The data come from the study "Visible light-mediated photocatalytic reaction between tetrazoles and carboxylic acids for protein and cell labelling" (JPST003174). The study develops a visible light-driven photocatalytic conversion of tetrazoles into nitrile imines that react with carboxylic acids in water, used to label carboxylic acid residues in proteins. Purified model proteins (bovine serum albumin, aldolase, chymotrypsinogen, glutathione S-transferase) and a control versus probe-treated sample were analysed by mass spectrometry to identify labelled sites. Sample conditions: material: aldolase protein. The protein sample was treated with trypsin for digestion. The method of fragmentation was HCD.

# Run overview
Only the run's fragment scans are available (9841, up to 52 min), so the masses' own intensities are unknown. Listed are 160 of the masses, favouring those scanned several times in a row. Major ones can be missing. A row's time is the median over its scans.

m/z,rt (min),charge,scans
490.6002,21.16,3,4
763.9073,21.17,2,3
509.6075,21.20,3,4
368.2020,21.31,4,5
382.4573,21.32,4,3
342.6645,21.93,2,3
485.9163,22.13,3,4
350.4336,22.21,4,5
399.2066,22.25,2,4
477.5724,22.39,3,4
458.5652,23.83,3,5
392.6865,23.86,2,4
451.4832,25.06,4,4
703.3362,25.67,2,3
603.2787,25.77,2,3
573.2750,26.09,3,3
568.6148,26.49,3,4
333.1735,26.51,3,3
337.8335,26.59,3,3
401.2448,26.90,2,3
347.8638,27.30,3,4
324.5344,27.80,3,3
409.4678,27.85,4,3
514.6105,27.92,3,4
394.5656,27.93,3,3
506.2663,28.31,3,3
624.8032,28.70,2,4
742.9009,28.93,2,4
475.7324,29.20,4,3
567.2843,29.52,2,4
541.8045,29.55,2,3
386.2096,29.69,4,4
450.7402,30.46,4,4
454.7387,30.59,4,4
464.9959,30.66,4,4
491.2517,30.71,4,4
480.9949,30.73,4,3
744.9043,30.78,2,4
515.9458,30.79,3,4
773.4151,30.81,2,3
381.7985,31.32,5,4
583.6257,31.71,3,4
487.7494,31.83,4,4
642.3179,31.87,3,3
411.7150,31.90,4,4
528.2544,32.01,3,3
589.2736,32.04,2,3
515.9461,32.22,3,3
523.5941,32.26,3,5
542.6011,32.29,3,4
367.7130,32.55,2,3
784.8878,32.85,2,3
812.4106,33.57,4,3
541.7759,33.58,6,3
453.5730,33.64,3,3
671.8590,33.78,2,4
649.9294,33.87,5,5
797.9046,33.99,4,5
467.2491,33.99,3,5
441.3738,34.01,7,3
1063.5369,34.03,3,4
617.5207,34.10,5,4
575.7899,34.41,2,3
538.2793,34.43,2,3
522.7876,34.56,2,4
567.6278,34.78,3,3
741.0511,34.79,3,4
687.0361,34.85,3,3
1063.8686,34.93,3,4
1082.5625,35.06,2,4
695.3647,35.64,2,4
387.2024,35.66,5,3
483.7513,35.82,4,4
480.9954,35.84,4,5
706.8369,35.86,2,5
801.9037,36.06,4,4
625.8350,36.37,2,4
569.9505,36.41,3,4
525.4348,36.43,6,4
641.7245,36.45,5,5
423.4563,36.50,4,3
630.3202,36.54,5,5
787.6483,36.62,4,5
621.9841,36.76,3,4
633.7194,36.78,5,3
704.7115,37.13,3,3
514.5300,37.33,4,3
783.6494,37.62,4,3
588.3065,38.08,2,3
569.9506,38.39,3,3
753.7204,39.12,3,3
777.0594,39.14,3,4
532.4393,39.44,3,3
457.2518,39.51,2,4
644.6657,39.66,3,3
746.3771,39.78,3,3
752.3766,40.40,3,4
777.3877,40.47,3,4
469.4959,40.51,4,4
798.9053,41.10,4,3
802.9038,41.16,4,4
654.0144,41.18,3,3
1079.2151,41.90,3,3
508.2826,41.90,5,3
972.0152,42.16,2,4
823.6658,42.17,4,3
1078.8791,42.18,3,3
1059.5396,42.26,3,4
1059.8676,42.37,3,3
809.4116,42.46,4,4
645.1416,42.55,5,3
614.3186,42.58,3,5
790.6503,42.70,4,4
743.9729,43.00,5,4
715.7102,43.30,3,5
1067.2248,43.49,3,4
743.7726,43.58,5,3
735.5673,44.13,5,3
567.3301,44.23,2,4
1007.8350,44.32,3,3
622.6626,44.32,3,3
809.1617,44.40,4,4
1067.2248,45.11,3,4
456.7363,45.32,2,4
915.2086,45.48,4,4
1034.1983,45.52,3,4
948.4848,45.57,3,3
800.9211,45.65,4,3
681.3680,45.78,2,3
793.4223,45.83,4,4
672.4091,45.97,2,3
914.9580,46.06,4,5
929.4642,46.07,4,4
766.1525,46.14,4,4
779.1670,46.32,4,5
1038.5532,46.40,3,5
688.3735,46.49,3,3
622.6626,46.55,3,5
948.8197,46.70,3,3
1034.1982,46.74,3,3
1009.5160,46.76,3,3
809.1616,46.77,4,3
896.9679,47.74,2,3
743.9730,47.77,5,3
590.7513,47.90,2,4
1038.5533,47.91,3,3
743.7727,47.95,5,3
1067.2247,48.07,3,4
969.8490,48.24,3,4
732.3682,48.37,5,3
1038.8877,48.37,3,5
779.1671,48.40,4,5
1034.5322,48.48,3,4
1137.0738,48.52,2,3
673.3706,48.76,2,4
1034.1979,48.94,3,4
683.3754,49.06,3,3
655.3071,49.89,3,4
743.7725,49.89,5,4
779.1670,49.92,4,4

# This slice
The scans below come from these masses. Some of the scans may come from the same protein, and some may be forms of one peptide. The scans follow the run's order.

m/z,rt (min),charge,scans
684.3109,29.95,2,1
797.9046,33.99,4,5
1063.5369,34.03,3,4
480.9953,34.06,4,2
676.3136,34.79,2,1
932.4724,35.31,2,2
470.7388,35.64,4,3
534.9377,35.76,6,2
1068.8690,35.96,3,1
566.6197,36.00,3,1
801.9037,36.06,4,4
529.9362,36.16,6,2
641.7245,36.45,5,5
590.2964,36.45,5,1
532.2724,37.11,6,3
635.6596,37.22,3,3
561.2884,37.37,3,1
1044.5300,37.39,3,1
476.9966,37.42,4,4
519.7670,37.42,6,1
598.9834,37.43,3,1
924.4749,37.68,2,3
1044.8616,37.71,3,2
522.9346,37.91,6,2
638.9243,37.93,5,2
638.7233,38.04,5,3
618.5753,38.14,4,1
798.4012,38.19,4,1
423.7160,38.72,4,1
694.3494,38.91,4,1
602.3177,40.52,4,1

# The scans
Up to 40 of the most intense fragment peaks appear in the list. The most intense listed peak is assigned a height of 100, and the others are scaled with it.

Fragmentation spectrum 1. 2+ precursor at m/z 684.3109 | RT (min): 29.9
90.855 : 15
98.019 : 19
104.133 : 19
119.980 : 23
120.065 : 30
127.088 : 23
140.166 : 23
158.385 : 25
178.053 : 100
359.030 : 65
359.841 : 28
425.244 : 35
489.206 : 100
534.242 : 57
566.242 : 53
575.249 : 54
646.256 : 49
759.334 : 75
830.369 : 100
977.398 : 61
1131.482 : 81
Proposed sequence: YSHEEIAM[+15.9949]ATVT (firm, 99%)
Identified fragments:
y1	120.07
b6	759.33
b7	830.37
b8	977.40
b8++	489.21
b10++	575.25
b10-H2O	1131.48
b10-H2O++	566.24

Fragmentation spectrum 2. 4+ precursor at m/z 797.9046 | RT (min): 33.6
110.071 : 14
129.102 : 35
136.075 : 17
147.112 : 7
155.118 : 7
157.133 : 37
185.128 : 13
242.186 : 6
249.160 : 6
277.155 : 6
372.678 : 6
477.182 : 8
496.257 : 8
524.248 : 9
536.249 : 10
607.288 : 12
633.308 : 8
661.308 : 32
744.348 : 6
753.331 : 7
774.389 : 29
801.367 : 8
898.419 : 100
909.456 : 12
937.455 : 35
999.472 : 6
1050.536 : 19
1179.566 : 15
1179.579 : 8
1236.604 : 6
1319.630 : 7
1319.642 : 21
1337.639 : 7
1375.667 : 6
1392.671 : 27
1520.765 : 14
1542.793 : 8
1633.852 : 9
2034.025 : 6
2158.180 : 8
Proposed sequence: no peptide assigned

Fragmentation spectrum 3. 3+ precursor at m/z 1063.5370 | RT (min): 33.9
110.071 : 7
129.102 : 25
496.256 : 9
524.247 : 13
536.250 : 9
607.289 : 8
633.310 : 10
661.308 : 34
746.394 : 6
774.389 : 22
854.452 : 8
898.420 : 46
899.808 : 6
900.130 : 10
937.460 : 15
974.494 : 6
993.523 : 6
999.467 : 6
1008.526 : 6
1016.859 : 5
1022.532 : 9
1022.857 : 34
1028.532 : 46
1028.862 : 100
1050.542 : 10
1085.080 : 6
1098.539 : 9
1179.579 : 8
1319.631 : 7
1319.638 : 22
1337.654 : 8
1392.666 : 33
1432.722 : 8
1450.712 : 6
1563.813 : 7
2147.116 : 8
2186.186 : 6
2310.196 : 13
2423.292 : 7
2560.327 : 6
Proposed sequence: unknown

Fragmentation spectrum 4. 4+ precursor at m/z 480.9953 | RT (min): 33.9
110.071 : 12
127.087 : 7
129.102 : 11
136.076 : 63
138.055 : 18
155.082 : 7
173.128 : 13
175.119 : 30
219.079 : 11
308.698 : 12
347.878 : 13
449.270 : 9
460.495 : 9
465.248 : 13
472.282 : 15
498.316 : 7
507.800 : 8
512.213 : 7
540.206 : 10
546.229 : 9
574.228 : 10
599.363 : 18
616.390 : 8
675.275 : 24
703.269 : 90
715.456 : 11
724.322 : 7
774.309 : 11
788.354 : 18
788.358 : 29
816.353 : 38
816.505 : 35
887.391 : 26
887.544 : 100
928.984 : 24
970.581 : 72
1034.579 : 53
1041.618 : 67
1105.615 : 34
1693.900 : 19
Proposed sequence: [+57.0215]-YSHEEIAM[+15.9949]ATVTALRR (tentative, 55%) / YSH[+57.0215]EEIAM[+15.9949]ATVTALRR (speculative, 10%) / YSHE[+57.0215]EIAM[+15.9949]ATVTALRR (speculative, 5%)
Identified fragments for the leading candidate:
y1	175.12
y5	616.39
y5++	308.70
y6	715.46
y7	816.51
y8	887.54
y9	1034.58
y10	1105.62
b4	574.23
b5	703.27
b6	816.35
b7	887.39
y4-NH3	498.32
y5-NH3	599.36
y9-CH4SO	970.58
y10-CH4SO	1041.62
a4	546.23
a5	675.28
a6	788.36
int AM[+15.9949]	219.08
H immonium	110.07
Y immonium	136.08

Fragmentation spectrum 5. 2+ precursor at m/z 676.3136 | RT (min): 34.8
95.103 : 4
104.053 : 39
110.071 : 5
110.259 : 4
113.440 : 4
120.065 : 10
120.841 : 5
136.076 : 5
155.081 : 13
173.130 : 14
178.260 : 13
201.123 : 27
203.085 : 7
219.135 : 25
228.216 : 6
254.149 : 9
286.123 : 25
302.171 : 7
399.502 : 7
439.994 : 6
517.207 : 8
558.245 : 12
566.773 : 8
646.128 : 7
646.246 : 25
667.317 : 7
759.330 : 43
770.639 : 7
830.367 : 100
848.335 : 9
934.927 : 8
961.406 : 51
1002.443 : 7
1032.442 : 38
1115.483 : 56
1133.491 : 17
Against scan 1, this peptide measures about 15.99 Da lighter. Recurring here: scan 1's b6, b7 and y1. Moved by the same mass: scan 1's b8 to 961.41.
Proposed sequence: YSHEEIAMATVT (firm, 99%)
Identified fragments:
y1	120.07
y2	219.14
b4	517.21
b5	646.25
b6	759.33
b7	830.37
b8	961.41
b9	1032.44
b10	1133.49
y2-H2O	201.12
y3-H2O	302.17
b10-H2O	1115.48
b10-H2O++	558.25
int AM	203.09
M immonium	104.05
H immonium	110.07
Y immonium	136.08

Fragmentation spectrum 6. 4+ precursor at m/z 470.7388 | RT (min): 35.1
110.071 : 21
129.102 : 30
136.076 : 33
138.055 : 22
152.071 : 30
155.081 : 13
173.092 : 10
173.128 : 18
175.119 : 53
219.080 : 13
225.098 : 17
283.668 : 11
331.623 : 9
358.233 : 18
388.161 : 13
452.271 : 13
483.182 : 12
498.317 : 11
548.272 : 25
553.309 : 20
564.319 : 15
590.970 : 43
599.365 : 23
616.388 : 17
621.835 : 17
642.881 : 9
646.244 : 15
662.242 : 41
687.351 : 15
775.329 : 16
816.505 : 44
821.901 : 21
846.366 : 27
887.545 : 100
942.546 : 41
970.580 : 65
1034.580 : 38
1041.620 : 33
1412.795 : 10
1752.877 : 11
Proposed sequence: YSH[+15.9949]EEIAM[+15.9949]ATVTALRR (tentative, 60%)
Identified fragments:
y1	175.12
y5	616.39
y6++	358.23
y7	816.51
y8	887.55
y9	1034.58
y10++	553.31
b5	662.24
b5++	331.62
b6	775.33
b6++	388.16
b7	846.37
y4-NH3	498.32
y5-NH3	599.37
y9-CH4SO	970.58
y10-CH4SO	1041.62
y13-CH4SO	1412.80
int AT-H2O	155.08
int AT	173.09
int AM[+15.9949]	219.08
H immonium	110.07
Y immonium	136.08

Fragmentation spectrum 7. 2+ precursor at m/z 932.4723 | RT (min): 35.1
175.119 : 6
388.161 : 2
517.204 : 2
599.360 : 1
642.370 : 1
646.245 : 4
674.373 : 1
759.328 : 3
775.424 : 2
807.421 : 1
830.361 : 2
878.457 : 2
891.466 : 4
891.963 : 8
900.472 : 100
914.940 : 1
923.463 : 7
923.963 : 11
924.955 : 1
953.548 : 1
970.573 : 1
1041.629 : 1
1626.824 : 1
Against scan 5, this peptide measures about 512.32 Da heavier. Shared peaks include scan 5's b4, b5, b6 and b7.
Proposed sequence: YSHEEIAM[+15.9949]ATVTALRR (good, 90%)
Identified fragments:
y1	175.12
y12++	674.37
y14++	807.42
b3	388.16
b4	517.20
b5	646.25
b6	759.33
b7	830.36
y5-NH3	599.36
y9-CH4SO	970.57
y12-CH4SO++	642.37
y14-CH4SO++	775.42
p-CH4SO++	900.47
p-H2O++	923.46
p-NH3++	923.96

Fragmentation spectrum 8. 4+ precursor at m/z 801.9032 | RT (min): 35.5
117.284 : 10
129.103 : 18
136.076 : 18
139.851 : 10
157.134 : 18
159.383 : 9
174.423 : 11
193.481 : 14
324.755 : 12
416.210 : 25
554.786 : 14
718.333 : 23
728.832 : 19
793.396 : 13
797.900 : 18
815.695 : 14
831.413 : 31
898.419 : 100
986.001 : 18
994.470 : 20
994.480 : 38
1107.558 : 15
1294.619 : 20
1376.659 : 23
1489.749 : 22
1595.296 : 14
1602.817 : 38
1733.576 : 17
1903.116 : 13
Proposed sequence: [+57.0215]-ALSDHHIYLEGTLLKPNM[+15.9949]VTPGHAC[+57.0215]TQK (speculative, 30%)
Identified fragments:
y8	898.42
y13++	728.83
b6	718.33
b7	831.41
b7++	416.21
b8	994.47
b9	1107.56
y1-H2O	129.10
b12-H2O	1376.66
b13-H2O	1489.75
b14-H2O	1602.82
Y immonium	136.08

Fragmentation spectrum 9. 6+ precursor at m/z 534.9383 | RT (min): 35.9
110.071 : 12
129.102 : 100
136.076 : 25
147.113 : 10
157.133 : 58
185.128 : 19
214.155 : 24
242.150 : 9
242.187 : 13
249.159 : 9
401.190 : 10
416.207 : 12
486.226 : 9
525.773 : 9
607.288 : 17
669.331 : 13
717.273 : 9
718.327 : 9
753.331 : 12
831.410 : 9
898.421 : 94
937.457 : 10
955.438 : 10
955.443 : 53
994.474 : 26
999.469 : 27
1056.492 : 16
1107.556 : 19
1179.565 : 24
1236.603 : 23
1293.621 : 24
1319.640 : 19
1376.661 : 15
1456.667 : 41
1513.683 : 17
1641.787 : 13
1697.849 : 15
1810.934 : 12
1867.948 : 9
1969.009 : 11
Proposed sequence: [+57.0215]-ALSDHHIYLEGTLLKPNM[+15.9949]VTPGHAC[+57.0215]TQK (speculative, 25%) / ALSDH[+57.0215]HIYLEGTLLKPNM[+15.9949]VTPGHAC[+57.0215]TQK (speculative, 20%) / ALSDHH[+57.0215]IYLEGTLLKPNM[+15.9949]VTPGHAC[+57.0215]TQK (speculative, 20%) / ALSD[+57.0215]HHIYLEGTLLKPNM[+15.9949]VTPGHAC[+57.0215]TQK (speculative, 5%)
Identified fragments for the leading candidate:
y1	147.11
y5	607.29
y7++	401.19
y8	898.42
y9	999.47
y13	1456.67
y13+++	486.23
y15	1697.85
y16	1810.93
y18	1969.01
b2	242.15
b6	718.33
b7	831.41
b7++	416.21
b8	994.47
b9	1107.56
b10	1236.60
b11	1293.62
y1-H2O	129.10
b12-H2O	1376.66
a2	214.16
int LK	242.19
H immonium	110.07
Y immonium	136.08

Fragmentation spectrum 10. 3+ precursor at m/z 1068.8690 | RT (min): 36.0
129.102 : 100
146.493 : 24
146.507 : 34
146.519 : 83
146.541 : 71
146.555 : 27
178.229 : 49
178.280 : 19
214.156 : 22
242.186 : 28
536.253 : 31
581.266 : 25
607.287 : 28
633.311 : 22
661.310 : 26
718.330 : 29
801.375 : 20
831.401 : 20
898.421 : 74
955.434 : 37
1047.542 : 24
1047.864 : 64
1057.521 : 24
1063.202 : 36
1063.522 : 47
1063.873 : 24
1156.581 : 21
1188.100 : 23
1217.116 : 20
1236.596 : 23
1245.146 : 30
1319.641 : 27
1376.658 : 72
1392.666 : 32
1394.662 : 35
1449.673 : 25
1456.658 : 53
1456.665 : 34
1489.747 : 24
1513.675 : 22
Proposed sequence: ALSDH[+57.0215]HIYLEGTLLKPNM[+15.9949]VTPGHAC[+57.0215]TQK (speculative, 20%) / [+57.0215]-ALSDHHIYLEGTLLKPNM[+15.9949]VTPGHAC[+57.0215]TQK (speculative, 10%) / ALSD[+57.0215]HHIYLEGTLLKPNM[+15.9949]VTPGHAC[+57.0215]TQK (speculative, 5%)
Identified fragments for the leading candidate:
y4	536.25
y5	607.29
y7	801.38
y8	898.42
y13	1456.67
b5	581.27
b6	718.33
b7	831.40
b10	1236.60
b12	1394.66
y1-H2O	129.10
y13-CH4SO	1392.67
b12-H2O	1376.66
b13-H2O	1489.75
p-CH4SO+++	1047.54
p-NH3+++	1063.20

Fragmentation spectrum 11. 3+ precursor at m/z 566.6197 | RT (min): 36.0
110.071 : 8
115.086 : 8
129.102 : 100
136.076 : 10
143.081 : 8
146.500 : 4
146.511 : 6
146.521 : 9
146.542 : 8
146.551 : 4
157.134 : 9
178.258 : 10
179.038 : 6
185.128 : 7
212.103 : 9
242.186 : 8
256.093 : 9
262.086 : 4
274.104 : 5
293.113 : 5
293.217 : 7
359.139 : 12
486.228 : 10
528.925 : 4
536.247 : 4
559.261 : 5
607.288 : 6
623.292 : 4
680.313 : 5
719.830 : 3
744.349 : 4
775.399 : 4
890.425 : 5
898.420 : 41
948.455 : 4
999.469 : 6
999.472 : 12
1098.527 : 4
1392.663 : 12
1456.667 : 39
Proposed sequence: LKPNM[+15.9949]VTPGHAC[+57.0215]TQK (firm, 99%)
Identified fragments:
y4	536.25
y5	607.29
y6	744.35
y8	898.42
y9	999.47
y10	1098.53
y11++	623.29
y12++	680.31
y13	1456.67
y13+++	486.23
y14+++	528.93
b2	242.19
y1-H2O	129.10
y13-CH4SO	1392.66
y13-H2O++	719.83
int PNM[+15.9949]	359.14
H immonium	110.07

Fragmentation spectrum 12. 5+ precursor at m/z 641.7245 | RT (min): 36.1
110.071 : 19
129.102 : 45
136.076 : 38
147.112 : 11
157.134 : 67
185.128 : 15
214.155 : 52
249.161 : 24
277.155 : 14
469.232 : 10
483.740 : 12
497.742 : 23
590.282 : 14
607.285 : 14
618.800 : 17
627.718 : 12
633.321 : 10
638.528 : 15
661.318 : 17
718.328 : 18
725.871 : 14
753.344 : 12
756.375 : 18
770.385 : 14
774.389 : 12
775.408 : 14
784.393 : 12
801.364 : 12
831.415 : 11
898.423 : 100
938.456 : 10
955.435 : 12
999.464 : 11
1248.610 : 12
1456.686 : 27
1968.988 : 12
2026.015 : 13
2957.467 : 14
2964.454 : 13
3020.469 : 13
Proposed sequence: none found

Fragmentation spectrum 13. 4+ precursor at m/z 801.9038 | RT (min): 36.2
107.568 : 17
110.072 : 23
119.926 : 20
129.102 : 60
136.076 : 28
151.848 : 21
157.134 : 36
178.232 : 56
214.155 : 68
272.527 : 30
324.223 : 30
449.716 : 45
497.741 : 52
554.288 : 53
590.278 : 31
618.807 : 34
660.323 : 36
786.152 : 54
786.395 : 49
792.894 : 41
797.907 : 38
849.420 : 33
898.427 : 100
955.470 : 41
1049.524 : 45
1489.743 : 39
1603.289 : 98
Proposed sequence: ALSDH[+57.0215]HIYLEGTLLKPNM[+15.9949]VTPGHAC[+57.0215]TQK (speculative, 15%) / ALSDHH[+57.0215]IYLEGTLLKPNM[+15.9949]VTPGHAC[+57.0215]TQK (speculative, 15%) / [+57.0215]-ALSDHHIYLEGTLLKPNM[+15.9949]VTPGHAC[+57.0215]TQK (speculative, 5%)
Identified fragments for the leading candidate:
y8	898.43
y8++	449.72
y14++	792.89
y15++	849.42
y19++	1049.52
b8++	497.74
b9++	554.29
b10++	618.81
y1-H2O	129.10
b13-H2O	1489.74
a2	157.13
H immonium	110.07
Y immonium	136.08

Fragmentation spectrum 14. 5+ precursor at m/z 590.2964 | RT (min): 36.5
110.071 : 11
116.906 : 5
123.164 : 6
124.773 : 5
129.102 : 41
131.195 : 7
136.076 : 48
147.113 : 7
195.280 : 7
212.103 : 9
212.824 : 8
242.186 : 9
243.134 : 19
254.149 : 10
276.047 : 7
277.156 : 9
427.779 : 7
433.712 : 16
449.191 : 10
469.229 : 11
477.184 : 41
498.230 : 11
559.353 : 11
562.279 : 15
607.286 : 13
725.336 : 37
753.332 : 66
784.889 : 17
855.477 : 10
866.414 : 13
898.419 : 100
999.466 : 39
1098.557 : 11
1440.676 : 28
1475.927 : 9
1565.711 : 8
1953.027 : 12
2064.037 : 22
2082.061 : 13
Relative to scan 11, the neutral mass is about 1249.61 Da heavier. Shared peaks include that scan's y5, y8 and y9.
Proposed sequence: SDHHIYLEGTLLKPNMVTPGHAC[+57.0215]TQK (good, 90%)
Identified fragments:
y1	147.11
y5	607.29
y8	898.42
y9	999.47
y13	1440.68
y14++	784.89
y18	1953.03
y19	2082.06
b4	477.18
b6	753.33
b7	866.41
b7++	433.71
b8++	498.23
y1-H2O	129.10
y19-H2O	2064.04
a4	449.19
a6	725.34
int PN	212.10
int LK	242.19
int LE	243.13
int IY	277.16
H immonium	110.07
Y immonium	136.08

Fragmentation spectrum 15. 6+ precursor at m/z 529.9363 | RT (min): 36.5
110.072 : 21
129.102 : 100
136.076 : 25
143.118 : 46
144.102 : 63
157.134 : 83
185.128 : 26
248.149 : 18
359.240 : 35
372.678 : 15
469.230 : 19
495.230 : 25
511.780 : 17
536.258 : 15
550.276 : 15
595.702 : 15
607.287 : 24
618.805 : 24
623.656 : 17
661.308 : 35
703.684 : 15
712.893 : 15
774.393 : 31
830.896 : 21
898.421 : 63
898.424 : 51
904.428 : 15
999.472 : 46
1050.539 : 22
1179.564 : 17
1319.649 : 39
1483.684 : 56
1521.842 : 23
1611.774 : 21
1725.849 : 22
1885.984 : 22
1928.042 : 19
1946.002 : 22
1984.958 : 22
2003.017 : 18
Proposed sequence: unknown

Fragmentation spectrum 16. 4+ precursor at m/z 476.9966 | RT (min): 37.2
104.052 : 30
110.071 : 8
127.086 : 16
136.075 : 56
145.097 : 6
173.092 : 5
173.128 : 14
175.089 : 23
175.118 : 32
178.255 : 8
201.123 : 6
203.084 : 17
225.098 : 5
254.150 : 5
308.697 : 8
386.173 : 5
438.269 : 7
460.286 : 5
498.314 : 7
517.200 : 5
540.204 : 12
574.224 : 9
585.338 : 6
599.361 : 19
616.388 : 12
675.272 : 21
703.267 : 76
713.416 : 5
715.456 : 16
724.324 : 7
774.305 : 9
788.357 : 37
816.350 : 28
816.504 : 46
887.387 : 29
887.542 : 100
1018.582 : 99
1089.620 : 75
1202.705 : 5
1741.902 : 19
Proposed sequence: [+57.0215]-YSHEEIAMATVTALRR (tentative, 55%) / YSH[+57.0215]EEIAMATVTALRR (speculative, 10%) / YSHE[+57.0215]EIAMATVTALRR (speculative, 5%)
Identified fragments for the leading candidate:
y1	175.12
y5	616.39
y5++	308.70
y6	715.46
y7	816.50
y8	887.54
y9	1018.58
y10	1089.62
y11	1202.71
b4	574.22
b5	703.27
b6	816.35
b7	887.39
y4-NH3	498.31
y5-NH3	599.36
a5	675.27
a6	788.36
int AT-CO	145.10
int AT	173.09
int TV-CO	173.13
int AM-CO	175.09
int TV	201.12
int AM	203.08
int SH	225.10
M immonium	104.05
H immonium	110.07
Y immonium	136.08

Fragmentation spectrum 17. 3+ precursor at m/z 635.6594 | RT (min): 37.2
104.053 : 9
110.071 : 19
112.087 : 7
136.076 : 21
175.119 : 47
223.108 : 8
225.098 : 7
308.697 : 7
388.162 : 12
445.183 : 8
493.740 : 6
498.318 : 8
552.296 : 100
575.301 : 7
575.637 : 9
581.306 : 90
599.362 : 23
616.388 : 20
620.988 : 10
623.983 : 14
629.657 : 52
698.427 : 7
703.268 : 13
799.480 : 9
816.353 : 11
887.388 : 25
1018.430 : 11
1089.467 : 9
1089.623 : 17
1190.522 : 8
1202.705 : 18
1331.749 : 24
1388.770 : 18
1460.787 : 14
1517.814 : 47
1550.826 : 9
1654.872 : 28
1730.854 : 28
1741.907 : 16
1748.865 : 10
Proposed sequence: [+57.0215]-YSHEEIAMATVTALRR (tentative, 55%) / YSH[+57.0215]EEIAMATVTALRR (speculative, 15%)
Identified fragments for the leading candidate:
y1	175.12
y5	616.39
y5++	308.70
y10	1089.62
y11	1202.71
y12	1331.75
y13	1460.79
b3	445.18
b5	703.27
b6	816.35
b7	887.39
b8	1018.43
b9	1089.47
b10	1190.52
b15	1730.85
y4-NH3	498.32
y5-NH3	599.36
y6-NH3	698.43
y7-NH3	799.48
p-H2O+++	629.66
int SH	225.10
M immonium	104.05
H immonium	110.07
R-NH3 immonium	112.09
Y immonium	136.08

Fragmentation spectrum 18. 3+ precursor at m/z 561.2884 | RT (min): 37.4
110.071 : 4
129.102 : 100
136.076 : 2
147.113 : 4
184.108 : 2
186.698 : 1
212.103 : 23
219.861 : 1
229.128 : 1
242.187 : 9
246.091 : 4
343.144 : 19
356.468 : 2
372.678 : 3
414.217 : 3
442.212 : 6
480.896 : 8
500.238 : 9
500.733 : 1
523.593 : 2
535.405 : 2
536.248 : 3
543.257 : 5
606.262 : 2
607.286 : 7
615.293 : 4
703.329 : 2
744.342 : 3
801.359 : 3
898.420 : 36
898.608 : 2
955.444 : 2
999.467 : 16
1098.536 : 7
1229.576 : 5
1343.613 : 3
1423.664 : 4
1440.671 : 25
Compared with scan 11, the neutral mass is about 15.99 Da lighter. Recurring here: scan 11's b2, y4, y5, y6, y8, y9 and y10. Shifted by that mass, divided by the ion's charge: scan 11's y11++ to 615.29, y13 to 1440.67, y13+++ to 480.90, y14+++ to 523.59.
Proposed sequence: LKPNMVTPGHAC[+57.0215]TQK (firm, 99%)
Identified fragments:
y1	147.11
y4	536.25
y5	607.29
y6	744.34
y6++	372.68
y7	801.36
y8	898.42
y9	999.47
y9++	500.24
y10	1098.54
y11	1229.58
y11++	615.29
y12	1343.61
y13	1440.67
y13+++	480.90
y14+++	523.59
b2	242.19
y1-H2O	129.10
int PN-CO	184.11
int PN	212.10
int NM	246.09
int PNM	343.14
int PNMV	442.21
int PNMVT	543.26
H immonium	110.07

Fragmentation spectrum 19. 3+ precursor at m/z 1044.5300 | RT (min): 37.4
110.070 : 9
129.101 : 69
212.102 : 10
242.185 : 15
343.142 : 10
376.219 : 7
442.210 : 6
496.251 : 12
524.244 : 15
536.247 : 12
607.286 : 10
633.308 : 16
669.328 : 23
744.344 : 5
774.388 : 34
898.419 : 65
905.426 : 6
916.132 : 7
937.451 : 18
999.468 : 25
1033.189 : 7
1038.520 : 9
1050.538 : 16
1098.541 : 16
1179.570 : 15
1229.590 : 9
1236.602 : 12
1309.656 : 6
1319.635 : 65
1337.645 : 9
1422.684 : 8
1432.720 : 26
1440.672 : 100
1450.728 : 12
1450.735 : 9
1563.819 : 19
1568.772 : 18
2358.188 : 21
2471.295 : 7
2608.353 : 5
Relative to scan 14, the neutral mass is about 184.12 Da heavier. Shared peaks include scan 14's y5, y8, y9 and y13. Moved by the same mass: scan 14's b6 to 937.45 (b8 here), b7 to 1050.54 (b9 here).
Proposed sequence: ALSDHHIYLEGTLLKPNMVTPGHAC[+57.0215]TQK (firm, 99%)
Identified fragments:
y3	376.22
y4	536.25
y5	607.29
y6	744.34
y8	898.42
y9	999.47
y10	1098.54
y11	1229.59
y13	1440.67
y14	1568.77
y21	2358.19
y22	2471.30
y23	2608.35
b5	524.24
b7	774.39
b8	937.45
b9	1050.54
b10	1179.57
b11	1236.60
b12	1337.65
b12++	669.33
b13	1450.74
b14	1563.82
y1-H2O	129.10
b12-H2O	1319.64
b13-H2O	1432.72
a5	496.25
a12	1309.66
p-H2O+++	1038.52
int PN	212.10
int LK	242.19
int PNM	343.14
int PNMV	442.21
H immonium	110.07

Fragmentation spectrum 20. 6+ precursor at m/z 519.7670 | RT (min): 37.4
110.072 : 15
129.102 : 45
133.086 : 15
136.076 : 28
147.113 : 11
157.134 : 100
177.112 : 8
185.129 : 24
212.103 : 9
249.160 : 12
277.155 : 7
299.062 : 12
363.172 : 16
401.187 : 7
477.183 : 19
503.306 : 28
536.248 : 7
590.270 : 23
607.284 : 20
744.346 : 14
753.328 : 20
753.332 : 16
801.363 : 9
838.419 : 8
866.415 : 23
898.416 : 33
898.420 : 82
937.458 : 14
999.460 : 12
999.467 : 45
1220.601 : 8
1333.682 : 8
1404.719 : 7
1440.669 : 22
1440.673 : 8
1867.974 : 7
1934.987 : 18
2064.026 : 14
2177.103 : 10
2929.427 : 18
Proposed sequence: ALSDHHIYLEGT[-18.0106]LLKPNMVTPGHAC[+57.0215]TQK (speculative, 30%)
Identified fragments:
y1	147.11
y4	536.25
y5	607.28
y6	744.35
y7	801.36
y7++	401.19
y8	898.42
y9	999.47
y13	1440.67
y18	1934.99
y19	2064.03
y20	2177.10
y26	2929.43
b2	185.13
b8	937.46
y1-H2O	129.10
y5-NH3	590.27
b17-NH3	1867.97
a2	157.13
int PN	212.10
int IY-CO	249.16
int IY	277.16
int SDHH	477.18
H immonium	110.07
Y immonium	136.08

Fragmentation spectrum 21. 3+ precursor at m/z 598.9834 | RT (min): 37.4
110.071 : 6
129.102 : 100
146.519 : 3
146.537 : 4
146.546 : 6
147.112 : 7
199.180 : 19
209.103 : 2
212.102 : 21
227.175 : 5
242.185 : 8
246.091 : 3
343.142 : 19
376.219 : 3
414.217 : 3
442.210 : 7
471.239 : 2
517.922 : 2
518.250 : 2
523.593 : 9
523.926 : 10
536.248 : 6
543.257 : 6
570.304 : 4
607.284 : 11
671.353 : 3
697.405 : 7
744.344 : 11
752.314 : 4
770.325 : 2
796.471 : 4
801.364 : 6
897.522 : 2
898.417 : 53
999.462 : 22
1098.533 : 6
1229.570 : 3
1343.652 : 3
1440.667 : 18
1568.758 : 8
Compared with scan 18, the neutral mass is about 113.08 Da heavier. Recurring here: scan 18's y6, y7, y8, y9, y10, y11, y13 and y14+++.
Proposed sequence: LLKPNMVTPGHAC[+57.0215]TQK (firm, 99%)
Identified fragments:
y1	147.11
y3	376.22
y4	536.25
y5	607.28
y6	744.34
y7	801.36
y8	898.42
y9	999.46
y10	1098.53
y11	1229.57
y13	1440.67
y14	1568.76
y14+++	523.59
b2	227.18
b6	697.41
b7	796.47
b8	897.52
y1-H2O	129.10
a2	199.18
int HA	209.10
int PN	212.10
int LK	242.19
int NM	246.09
int PNM	343.14
int PNMV	442.21
int KPNM	471.24
int PNMVT	543.26
H immonium	110.07
y14+++ M+1	523.93

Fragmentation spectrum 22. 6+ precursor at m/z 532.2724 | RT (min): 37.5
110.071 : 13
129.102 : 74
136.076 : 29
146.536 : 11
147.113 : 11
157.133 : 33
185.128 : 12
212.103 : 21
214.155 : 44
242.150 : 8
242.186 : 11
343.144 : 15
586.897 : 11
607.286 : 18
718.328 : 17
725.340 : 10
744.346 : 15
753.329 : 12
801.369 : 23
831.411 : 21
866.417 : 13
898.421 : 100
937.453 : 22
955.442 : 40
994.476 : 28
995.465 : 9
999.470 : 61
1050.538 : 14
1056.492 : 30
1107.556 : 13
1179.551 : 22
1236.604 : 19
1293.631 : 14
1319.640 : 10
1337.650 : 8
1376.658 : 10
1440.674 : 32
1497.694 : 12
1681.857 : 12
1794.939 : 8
Proposed sequence: [+57.0215]-ALSDHHIYLEGTLLKPNMVTPGHAC[+57.0215]TQK (tentative, 45%) / ALSDH[+57.0215]HIYLEGTLLKPNMVTPGHAC[+57.0215]TQK (speculative, 10%) / ALSDHH[+57.0215]IYLEGTLLKPNMVTPGHAC[+57.0215]TQK (speculative, 10%)
Identified fragments for the leading candidate:
y1	147.11
y5	607.29
y6	744.35
y7	801.37
y8	898.42
y9	999.47
y13	1440.67
y15	1681.86
y16	1794.94
b2	242.15
b6	718.33
b7	831.41
b8	994.48
b9	1107.56
b10	1236.60
b11	1293.63
y1-H2O	129.10
b12-H2O	1376.66
a2	214.16
int PN	212.10
int LK	242.19
int PNM	343.14
H immonium	110.07
Y immonium	136.08

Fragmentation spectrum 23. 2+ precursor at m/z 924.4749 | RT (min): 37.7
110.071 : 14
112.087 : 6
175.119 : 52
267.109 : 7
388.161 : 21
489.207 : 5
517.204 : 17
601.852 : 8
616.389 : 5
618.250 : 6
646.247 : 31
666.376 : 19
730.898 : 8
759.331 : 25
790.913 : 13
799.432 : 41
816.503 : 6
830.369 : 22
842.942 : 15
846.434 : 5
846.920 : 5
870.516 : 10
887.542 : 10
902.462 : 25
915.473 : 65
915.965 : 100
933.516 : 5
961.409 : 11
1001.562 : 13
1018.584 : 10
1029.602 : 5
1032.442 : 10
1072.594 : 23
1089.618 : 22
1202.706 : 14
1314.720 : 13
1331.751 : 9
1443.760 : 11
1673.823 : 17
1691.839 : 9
Relative to scan 7, the neutral mass is about 15.99 Da lighter. Recurring here: that scan's b3, b4, b5, b6, b7 and y1. Moved by the same mass, divided by the ion's charge: that scan's y12++ to 666.38, y14++ to 799.43.
Proposed sequence: YSHEEIAMATVTALRR (firm, 99%)
Identified fragments:
y1	175.12
y5	616.39
y7	816.50
y8	887.54
y9	1018.58
y10	1089.62
y11	1202.71
y11++	601.85
y12	1331.75
y12++	666.38
y13++	730.90
y14++	799.43
y15++	842.94
b3	388.16
b4	517.20
b5	646.25
b6	759.33
b7	830.37
b8	961.41
b9	1032.44
b15	1673.82
y8-NH3	870.52
y9-NH3	1001.56
y10-NH3	1072.59
y12-NH3	1314.72
y13-NH3	1443.76
y14-NH3++	790.91
a4	489.21
a5	618.25
p-H2O++	915.47
p-NH3++	915.97
int HE	267.11
H immonium	110.07
R-NH3 immonium	112.09

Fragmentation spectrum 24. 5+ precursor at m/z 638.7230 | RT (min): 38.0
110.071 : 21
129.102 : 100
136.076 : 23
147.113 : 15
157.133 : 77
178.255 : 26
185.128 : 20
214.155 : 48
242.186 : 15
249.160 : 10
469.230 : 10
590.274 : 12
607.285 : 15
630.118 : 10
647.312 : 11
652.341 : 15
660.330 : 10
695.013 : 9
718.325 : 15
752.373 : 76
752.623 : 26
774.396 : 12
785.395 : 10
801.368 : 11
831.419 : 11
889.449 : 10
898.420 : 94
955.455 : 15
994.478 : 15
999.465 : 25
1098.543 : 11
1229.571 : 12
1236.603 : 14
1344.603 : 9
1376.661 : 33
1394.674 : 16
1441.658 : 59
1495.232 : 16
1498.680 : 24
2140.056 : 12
Proposed sequence: no reliable match

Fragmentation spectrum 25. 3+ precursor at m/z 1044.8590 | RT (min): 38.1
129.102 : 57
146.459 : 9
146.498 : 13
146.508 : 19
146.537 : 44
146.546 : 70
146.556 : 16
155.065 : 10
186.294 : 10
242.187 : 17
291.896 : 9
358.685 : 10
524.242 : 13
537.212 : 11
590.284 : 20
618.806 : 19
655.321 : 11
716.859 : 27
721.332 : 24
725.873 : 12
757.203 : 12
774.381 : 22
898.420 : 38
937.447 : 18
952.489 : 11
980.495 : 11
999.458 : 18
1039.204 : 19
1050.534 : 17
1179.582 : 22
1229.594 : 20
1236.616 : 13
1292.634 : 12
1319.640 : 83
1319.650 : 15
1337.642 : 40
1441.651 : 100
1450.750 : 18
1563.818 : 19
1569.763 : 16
Against scan 19, the neutral mass is about 0.99 Da heavier. Recurring here: scan 19's b10, b11, b12, b13, b14, y8, y9 and y11. Shifted by that mass: scan 19's y13 to 1441.65, y14 to 1569.76.
Proposed sequence: ALSDHHIYLEGTLLKPN[+0.9840]MVTPGHAC[+57.0215]TQK (good, 90%)
Identified fragments:
y8	898.42
y9	999.46
y11	1229.59
y13	1441.65
y13++	721.33
y14	1569.76
b5	524.24
b7	774.38
b8	937.45
b9	1050.53
b10	1179.58
b10++	590.28
b11	1236.62
b11++	618.81
b12	1337.64
b13	1450.75
b13++	725.87
b14	1563.82
b17++	952.49
y1-H2O	129.10
b12-H2O	1319.64
b13-H2O++	716.86
int LK	242.19

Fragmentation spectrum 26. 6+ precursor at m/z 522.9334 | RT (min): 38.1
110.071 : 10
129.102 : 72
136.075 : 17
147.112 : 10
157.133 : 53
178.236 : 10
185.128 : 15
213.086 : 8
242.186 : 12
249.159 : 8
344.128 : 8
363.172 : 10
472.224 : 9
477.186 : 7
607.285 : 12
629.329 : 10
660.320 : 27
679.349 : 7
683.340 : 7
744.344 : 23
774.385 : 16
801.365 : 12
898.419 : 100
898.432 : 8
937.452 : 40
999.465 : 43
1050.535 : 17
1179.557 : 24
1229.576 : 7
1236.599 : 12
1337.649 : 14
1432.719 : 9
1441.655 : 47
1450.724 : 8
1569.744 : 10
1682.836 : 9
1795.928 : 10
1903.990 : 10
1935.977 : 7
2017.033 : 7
The same neutral mass as scan 25, at another charge and at about the same time. Shared peaks include that scan's b11, b12, b13, y8, y9, y11, y13 and y14.
Proposed sequence: ALSDHHIYLEGTLLKPN[+0.9840]MVTPGHAC[+57.0215]TQK (firm, 98%)
Identified fragments:
y1	147.11
y5	607.29
y6	744.34
y7	801.37
y8	898.42
y9	999.47
y11	1229.58
y13	1441.66
y14	1569.74
y15	1682.84
y16	1795.93
b2	185.13
b7	774.39
b8	937.45
b9	1050.54
b11	1236.60
b12	1337.65
b13	1450.72
b17	1903.99
y1-H2O	129.10
y18-H2O	1935.98
b12-H2O++	660.32
b13-H2O	1432.72
b18-H2O	2017.03
a2	157.13
int PN[+0.9840]	213.09
int LK	242.19
int PN[+0.9840]M	344.13
int KPN[+0.9840]M	472.22
int SDHH	477.19
H immonium	110.07
Y immonium	136.08

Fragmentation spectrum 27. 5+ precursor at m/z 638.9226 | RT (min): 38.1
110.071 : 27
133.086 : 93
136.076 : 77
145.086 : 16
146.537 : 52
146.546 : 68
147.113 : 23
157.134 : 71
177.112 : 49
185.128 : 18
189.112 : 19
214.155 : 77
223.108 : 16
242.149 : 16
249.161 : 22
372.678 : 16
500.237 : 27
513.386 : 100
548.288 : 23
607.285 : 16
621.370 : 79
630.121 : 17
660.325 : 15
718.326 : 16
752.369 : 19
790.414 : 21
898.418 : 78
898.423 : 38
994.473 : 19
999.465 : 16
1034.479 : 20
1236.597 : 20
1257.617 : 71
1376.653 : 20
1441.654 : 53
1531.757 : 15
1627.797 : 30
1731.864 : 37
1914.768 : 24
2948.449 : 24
Proposed sequence: not identified

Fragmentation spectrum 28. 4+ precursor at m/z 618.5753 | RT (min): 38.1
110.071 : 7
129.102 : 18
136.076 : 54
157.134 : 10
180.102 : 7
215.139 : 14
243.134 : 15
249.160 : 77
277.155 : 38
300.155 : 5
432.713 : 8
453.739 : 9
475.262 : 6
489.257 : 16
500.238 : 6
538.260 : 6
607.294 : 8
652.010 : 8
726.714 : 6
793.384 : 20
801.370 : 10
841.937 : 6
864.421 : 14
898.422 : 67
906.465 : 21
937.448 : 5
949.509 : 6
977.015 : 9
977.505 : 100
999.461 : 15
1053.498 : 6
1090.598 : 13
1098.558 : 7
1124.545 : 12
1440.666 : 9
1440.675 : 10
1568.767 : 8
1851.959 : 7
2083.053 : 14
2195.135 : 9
Relative to scan 14, this peptide measures about 476.17 Da lighter. Recurring here: scan 14's y5, y8, y9 and y13. Moved by the same mass: scan 14's b6 to 277.16 (b2 here).
Proposed sequence: IYLEGTLLKPNMVTPGHAC[+57.0215]TQK (good, 90%)
Identified fragments:
y5	607.29
y7	801.37
y8	898.42
y9	999.46
y9++	500.24
y13	1440.68
y14	1568.77
y18++	977.02
y20	2195.14
b2	277.16
y1-H2O	129.10
y3-NH3++	180.10
a2	249.16
int TL	215.14
int LE	243.13
int LEG	300.16
H immonium	110.07
Y immonium	136.08

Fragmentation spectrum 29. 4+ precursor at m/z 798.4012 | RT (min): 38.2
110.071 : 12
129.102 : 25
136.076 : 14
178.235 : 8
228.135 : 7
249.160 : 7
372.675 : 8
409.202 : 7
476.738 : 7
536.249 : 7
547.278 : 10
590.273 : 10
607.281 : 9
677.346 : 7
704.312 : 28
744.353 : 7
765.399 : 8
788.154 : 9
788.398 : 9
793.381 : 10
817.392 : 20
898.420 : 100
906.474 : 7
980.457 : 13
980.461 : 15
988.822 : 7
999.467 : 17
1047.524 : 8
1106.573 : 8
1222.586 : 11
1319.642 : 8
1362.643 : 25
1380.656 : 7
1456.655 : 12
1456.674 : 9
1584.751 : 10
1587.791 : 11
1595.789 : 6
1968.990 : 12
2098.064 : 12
Against scan 19, the neutral mass is about 59.01 Da heavier. Recurring here: that scan's y4, y5, y6, y8 and y9.
Proposed sequence: [+43.0058]-ALSDHHIYLEGTLLKPNM[+15.9949]VTPGHAC[+57.0215]TQK (fair, 75%) / [+43.0058]-ALSDHHIYLEGTLLKP[+15.9949]NMVTPGHAC[+57.0215]TQK (speculative, 10%)
Identified fragments for the leading candidate:
y4	536.25
y5	607.28
y6	744.35
y6++	372.68
y8	898.42
y9	999.47
y13	1456.67
y14	1584.75
y18	1968.99
y19	2098.06
b2	228.14
b6	704.31
b7	817.39
b7++	409.20
b8	980.46
b9++	547.28
b10	1222.59
b12	1380.66
y1-H2O	129.10
b12-H2O	1362.64
b24-NH3++	1319.64
p++	1595.79
H immonium	110.07
Y immonium	136.08

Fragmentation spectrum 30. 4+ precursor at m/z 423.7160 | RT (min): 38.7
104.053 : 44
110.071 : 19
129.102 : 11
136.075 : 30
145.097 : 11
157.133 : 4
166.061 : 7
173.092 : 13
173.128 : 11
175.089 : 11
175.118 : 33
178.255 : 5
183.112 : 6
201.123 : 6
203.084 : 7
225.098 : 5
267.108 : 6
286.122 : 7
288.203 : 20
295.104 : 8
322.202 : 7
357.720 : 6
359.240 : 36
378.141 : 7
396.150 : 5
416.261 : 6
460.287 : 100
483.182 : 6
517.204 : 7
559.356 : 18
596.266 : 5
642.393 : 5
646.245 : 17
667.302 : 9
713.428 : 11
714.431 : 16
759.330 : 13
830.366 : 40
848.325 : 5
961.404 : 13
Compared with scan 23, the neutral mass is about 156.10 Da lighter. Shared peaks include scan 23's b4, b5, b6, b7, b8 and y1. Moved by the same mass: that scan's y5 to 460.29 (y4 here).
Proposed sequence: YSHEEIAMATVTALR (firm, 99%)
Identified fragments:
y1	175.12
y2	288.20
y3	359.24
y4	460.29
y5	559.36
b4	517.20
b5	646.25
b6	759.33
b7	830.37
b8	961.40
b12++	667.30
y6-H2O	642.39
y7-H2O	713.43
int AT-CO	145.10
int AT	173.09
int TV-CO	173.13
int AM-CO	175.09
int TV-H2O	183.11
int TV	201.12
int AM	203.08
int SH	225.10
int HE	267.11
int HEE-H2O	378.14
int HEE	396.15
int SHEE	483.18
M immonium	104.05
H immonium	110.07
Y immonium	136.08

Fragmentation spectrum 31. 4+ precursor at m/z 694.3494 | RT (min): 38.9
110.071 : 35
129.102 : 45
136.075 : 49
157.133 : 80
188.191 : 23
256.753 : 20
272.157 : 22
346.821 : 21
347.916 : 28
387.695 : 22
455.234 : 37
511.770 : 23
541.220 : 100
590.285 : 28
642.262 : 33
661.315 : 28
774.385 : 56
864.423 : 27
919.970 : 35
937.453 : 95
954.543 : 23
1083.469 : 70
Against scan 19, this peptide measures about 357.20 Da lighter. Shared peaks include that scan's b7 and b8. Moved by the same mass: scan 19's y8 to 541.22 (y5 here), y9 to 642.26 (y6 here), y13 to 1083.47 (y10 here).
Proposed sequence: ALSDHHIYLEGTLLKPNMVTPGHAC[+57.0215] (good, 90%)
Identified fragments:
y5	541.22
y6	642.26
y10	1083.47
b3	272.16
b6	661.32
b7	774.39
b7++	387.70
b8	937.45
b10++	590.29
a2	157.13
H immonium	110.07
Y immonium	136.08

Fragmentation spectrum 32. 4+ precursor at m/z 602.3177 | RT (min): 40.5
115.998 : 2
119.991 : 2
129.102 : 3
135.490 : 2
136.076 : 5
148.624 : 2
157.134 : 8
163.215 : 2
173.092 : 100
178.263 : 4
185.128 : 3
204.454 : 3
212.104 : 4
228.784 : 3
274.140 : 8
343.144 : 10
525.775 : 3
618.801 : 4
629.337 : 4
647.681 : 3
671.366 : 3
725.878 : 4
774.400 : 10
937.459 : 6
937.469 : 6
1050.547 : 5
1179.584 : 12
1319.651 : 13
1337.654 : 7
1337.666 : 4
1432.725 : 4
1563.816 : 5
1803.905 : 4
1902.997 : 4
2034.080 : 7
Compared with scan 31, this peptide measures about 368.13 Da lighter. Shared peaks include scan 31's b7 and b8. Moved by the same mass: that scan's y5 to 173.09 (y2 here), y6 to 274.14 (y3 here).
Proposed sequence: ALSDHHIYLEGTLLKPNMVTPG (firm, 99%)
Identified fragments:
y2	173.09
y3	274.14
b2	185.13
b7	774.40
b8	937.46
b9	1050.55
b9++	525.78
b10	1179.58
b11++	618.80
b12	1337.65
b13++	725.88
b14	1563.82
b17	1903.00
b18	2034.08
b12-H2O	1319.65
b13-H2O	1432.73
a2	157.13
int PN	212.10
int PNM	343.14
Y immonium	136.08

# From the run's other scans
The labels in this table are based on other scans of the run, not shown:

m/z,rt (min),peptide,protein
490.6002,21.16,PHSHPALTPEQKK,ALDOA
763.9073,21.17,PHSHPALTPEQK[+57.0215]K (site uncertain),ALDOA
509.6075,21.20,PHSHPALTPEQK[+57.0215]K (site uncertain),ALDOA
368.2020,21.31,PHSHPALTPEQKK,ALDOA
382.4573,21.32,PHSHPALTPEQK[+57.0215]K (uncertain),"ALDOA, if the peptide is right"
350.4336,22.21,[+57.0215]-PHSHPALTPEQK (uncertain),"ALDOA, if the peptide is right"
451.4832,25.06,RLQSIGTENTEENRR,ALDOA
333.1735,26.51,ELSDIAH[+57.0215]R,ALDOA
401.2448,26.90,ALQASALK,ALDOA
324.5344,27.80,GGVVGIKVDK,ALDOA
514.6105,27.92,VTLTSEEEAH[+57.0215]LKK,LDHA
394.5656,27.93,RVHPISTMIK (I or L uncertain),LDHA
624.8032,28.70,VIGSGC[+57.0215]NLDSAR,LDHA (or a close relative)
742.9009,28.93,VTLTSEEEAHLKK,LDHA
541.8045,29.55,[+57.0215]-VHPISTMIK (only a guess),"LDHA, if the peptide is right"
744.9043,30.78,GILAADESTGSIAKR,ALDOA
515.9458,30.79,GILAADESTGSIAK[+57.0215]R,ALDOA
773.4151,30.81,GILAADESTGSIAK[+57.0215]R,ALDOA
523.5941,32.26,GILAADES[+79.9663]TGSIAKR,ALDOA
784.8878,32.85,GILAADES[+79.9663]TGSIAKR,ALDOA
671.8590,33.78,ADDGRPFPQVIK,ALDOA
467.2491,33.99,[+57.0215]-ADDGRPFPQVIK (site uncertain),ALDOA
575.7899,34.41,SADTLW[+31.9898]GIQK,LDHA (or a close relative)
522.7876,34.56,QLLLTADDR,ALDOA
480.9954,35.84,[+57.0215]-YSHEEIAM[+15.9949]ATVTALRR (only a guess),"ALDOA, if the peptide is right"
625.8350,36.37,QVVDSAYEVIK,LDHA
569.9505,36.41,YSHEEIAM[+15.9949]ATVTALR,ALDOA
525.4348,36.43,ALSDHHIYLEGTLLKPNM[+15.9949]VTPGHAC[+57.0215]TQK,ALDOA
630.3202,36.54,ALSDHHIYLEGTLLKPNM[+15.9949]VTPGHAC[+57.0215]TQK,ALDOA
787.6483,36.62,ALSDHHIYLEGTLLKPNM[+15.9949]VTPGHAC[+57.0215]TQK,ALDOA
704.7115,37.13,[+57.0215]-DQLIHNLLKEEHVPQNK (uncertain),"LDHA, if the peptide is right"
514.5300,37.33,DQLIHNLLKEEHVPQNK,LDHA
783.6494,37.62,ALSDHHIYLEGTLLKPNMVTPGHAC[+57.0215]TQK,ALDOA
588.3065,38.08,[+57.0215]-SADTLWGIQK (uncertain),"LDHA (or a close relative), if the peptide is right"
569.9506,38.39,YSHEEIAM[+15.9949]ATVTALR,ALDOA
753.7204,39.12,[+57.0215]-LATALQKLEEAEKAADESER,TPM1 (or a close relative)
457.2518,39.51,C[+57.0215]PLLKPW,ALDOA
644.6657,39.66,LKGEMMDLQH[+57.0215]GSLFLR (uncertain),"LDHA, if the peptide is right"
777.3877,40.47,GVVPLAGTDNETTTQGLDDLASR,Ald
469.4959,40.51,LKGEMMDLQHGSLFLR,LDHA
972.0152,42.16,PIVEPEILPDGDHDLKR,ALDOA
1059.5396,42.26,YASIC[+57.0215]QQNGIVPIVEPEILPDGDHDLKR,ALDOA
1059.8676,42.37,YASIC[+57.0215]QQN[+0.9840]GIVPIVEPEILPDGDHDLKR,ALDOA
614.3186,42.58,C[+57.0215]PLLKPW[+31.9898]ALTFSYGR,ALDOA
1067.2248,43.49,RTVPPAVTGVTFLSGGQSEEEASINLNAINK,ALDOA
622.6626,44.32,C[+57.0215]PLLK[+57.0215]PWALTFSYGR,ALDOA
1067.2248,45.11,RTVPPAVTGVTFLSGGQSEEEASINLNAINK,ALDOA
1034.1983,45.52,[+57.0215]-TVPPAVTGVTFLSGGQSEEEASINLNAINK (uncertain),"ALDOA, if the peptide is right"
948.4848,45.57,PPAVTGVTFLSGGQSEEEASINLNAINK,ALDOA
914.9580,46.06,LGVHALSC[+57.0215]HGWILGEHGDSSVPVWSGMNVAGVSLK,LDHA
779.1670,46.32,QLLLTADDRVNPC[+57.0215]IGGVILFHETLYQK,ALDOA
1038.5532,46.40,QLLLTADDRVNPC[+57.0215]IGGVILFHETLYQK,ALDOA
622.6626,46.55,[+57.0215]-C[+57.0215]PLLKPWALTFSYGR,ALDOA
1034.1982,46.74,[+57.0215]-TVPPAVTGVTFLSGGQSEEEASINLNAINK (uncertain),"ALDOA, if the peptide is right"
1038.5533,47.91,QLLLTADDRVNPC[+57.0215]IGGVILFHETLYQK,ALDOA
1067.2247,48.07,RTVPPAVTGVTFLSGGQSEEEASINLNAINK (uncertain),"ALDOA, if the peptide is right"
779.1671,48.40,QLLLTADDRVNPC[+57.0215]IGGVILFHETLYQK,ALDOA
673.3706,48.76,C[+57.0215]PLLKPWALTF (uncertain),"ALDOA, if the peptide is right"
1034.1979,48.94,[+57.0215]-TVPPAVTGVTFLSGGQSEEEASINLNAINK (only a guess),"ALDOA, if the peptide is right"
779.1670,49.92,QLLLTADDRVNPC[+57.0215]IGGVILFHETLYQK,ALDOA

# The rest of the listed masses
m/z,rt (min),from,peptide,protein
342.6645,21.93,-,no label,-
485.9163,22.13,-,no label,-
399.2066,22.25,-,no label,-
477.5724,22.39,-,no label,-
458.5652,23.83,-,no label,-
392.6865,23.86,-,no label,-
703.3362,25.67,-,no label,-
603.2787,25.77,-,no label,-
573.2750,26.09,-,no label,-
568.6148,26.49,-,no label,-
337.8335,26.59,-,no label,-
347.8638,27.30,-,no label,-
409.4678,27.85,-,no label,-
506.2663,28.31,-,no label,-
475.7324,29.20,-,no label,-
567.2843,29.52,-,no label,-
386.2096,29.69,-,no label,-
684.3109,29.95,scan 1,YSHEEIAM[+15.9949]ATVT,ALDOA
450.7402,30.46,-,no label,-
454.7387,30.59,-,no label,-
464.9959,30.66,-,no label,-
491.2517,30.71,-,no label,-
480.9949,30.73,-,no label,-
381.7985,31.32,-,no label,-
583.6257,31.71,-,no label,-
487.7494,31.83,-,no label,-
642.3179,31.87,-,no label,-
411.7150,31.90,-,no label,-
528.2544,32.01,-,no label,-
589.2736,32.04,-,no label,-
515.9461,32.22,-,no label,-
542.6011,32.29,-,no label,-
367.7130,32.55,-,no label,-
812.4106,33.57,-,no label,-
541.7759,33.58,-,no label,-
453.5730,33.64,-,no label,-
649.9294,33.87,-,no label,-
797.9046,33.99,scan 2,no label,-
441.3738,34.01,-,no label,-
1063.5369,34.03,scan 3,no label,-
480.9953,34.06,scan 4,[+57.0215]-YSHEEIAM[+15.9949]ATVTALRR (uncertain),"ALDOA, if the peptide is right"
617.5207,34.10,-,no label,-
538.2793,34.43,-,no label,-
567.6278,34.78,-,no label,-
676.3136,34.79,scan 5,YSHEEIAMATVT,ALDOA
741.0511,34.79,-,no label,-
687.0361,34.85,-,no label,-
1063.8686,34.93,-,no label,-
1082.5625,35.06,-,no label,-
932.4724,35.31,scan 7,YSHEEIAM[+15.9949]ATVTALRR,ALDOA
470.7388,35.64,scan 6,YSH[+15.9949]EEIAM[+15.9949]ATVTALRR (uncertain),"ALDOA, if the peptide is right"
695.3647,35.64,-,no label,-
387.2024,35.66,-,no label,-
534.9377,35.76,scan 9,[+57.0215]-ALSDHHIYLEGTLLKPNM[+15.9949]VTPGHAC[+57.0215]TQK (only a guess),"ALDOA, if the peptide is right"
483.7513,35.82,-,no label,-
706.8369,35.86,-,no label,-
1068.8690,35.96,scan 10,ALSDH[+57.0215]HIYLEGTLLKPNM[+15.9949]VTPGHAC[+57.0215]TQK (only a guess),"ALDOA, if the peptide is right"
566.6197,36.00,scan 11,LKPNM[+15.9949]VTPGHAC[+57.0215]TQK,ALDOA
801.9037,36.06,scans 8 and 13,[+57.0215]-ALSDHHIYLEGTLLKPNM[+15.9949]VTPGHAC[+57.0215]TQK (only a guess),"ALDOA, if the peptide is right"
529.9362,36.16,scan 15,no label,-
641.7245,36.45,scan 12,no label,-
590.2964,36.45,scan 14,SDHHIYLEGTLLKPNMVTPGHAC[+57.0215]TQK,ALDOA
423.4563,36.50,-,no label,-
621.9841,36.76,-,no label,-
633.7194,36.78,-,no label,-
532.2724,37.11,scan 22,[+57.0215]-ALSDHHIYLEGTLLKPNMVTPGHAC[+57.0215]TQK (only a guess),"ALDOA, if the peptide is right"
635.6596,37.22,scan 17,[+57.0215]-YSHEEIAMATVTALRR (uncertain),"ALDOA, if the peptide is right"
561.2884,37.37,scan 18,LKPNMVTPGHAC[+57.0215]TQK,ALDOA
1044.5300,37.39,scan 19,ALSDHHIYLEGTLLKPNMVTPGHAC[+57.0215]TQK,ALDOA
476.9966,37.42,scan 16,[+57.0215]-YSHEEIAMATVTALRR (uncertain),"ALDOA, if the peptide is right"
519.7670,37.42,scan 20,ALSDHHIYLEGT[-18.0106]LLKPNMVTPGHAC[+57.0215]TQK (only a guess),"ALDOA, if the peptide is right"
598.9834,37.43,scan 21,LLKPNMVTPGHAC[+57.0215]TQK,ALDOA
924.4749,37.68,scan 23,YSHEEIAMATVTALRR,ALDOA
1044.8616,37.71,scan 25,ALSDHHIYLEGTLLKPN[+0.9840]MVTPGHAC[+57.0215]TQK,ALDOA
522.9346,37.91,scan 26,ALSDHHIYLEGTLLKPN[+0.9840]MVTPGHAC[+57.0215]TQK,ALDOA
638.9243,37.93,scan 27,no label,-
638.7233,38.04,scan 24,no label,-
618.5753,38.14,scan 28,IYLEGTLLKPNMVTPGHAC[+57.0215]TQK,ALDOA
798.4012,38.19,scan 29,[+43.0058]-ALSDHHIYLEGTLLKPNM[+15.9949]VTPGHAC[+57.0215]TQK (site uncertain),ALDOA
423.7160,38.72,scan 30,YSHEEIAMATVTALR,ALDOA
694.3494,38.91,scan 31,ALSDHHIYLEGTLLKPNMVTPGHAC[+57.0215],ALDOA
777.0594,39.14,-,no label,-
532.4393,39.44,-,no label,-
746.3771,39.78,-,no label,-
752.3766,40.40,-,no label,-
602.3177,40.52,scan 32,ALSDHHIYLEGTLLKPNMVTPG,ALDOA
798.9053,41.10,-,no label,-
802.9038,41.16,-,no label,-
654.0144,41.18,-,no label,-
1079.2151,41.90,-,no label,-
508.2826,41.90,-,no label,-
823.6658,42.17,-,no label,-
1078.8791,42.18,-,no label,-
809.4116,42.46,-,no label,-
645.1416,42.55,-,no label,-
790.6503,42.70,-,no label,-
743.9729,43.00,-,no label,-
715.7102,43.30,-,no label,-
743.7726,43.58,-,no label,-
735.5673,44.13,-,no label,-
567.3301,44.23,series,"likely a PEG-type polymer or detergent, one of a series 44.026 Da apart in neutral mass",-
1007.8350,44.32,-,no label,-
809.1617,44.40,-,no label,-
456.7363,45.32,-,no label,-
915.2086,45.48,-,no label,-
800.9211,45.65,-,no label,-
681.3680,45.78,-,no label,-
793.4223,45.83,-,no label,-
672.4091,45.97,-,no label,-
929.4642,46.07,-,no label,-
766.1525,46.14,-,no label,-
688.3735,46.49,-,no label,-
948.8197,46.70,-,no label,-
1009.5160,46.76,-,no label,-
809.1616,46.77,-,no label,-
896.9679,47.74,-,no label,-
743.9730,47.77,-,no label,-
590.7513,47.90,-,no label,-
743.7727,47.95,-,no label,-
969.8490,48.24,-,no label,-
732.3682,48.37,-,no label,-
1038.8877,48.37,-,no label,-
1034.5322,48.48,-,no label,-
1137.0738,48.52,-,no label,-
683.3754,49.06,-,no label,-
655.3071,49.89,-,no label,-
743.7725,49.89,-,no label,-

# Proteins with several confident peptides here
- Scans 1, 5, 7, 11, 14, 18, 19, 21, 23, 25, 26, 28, 29, 30, 31 and 32: 10 peptides of Fructose-bisphosphate aldolase A (ALDOA, P00883). These scans cover residues 216-259 of its 364 residues. Scans 4, 6, 8, 9, 10, 13, 16, 17, 20 and 22 may belong here too.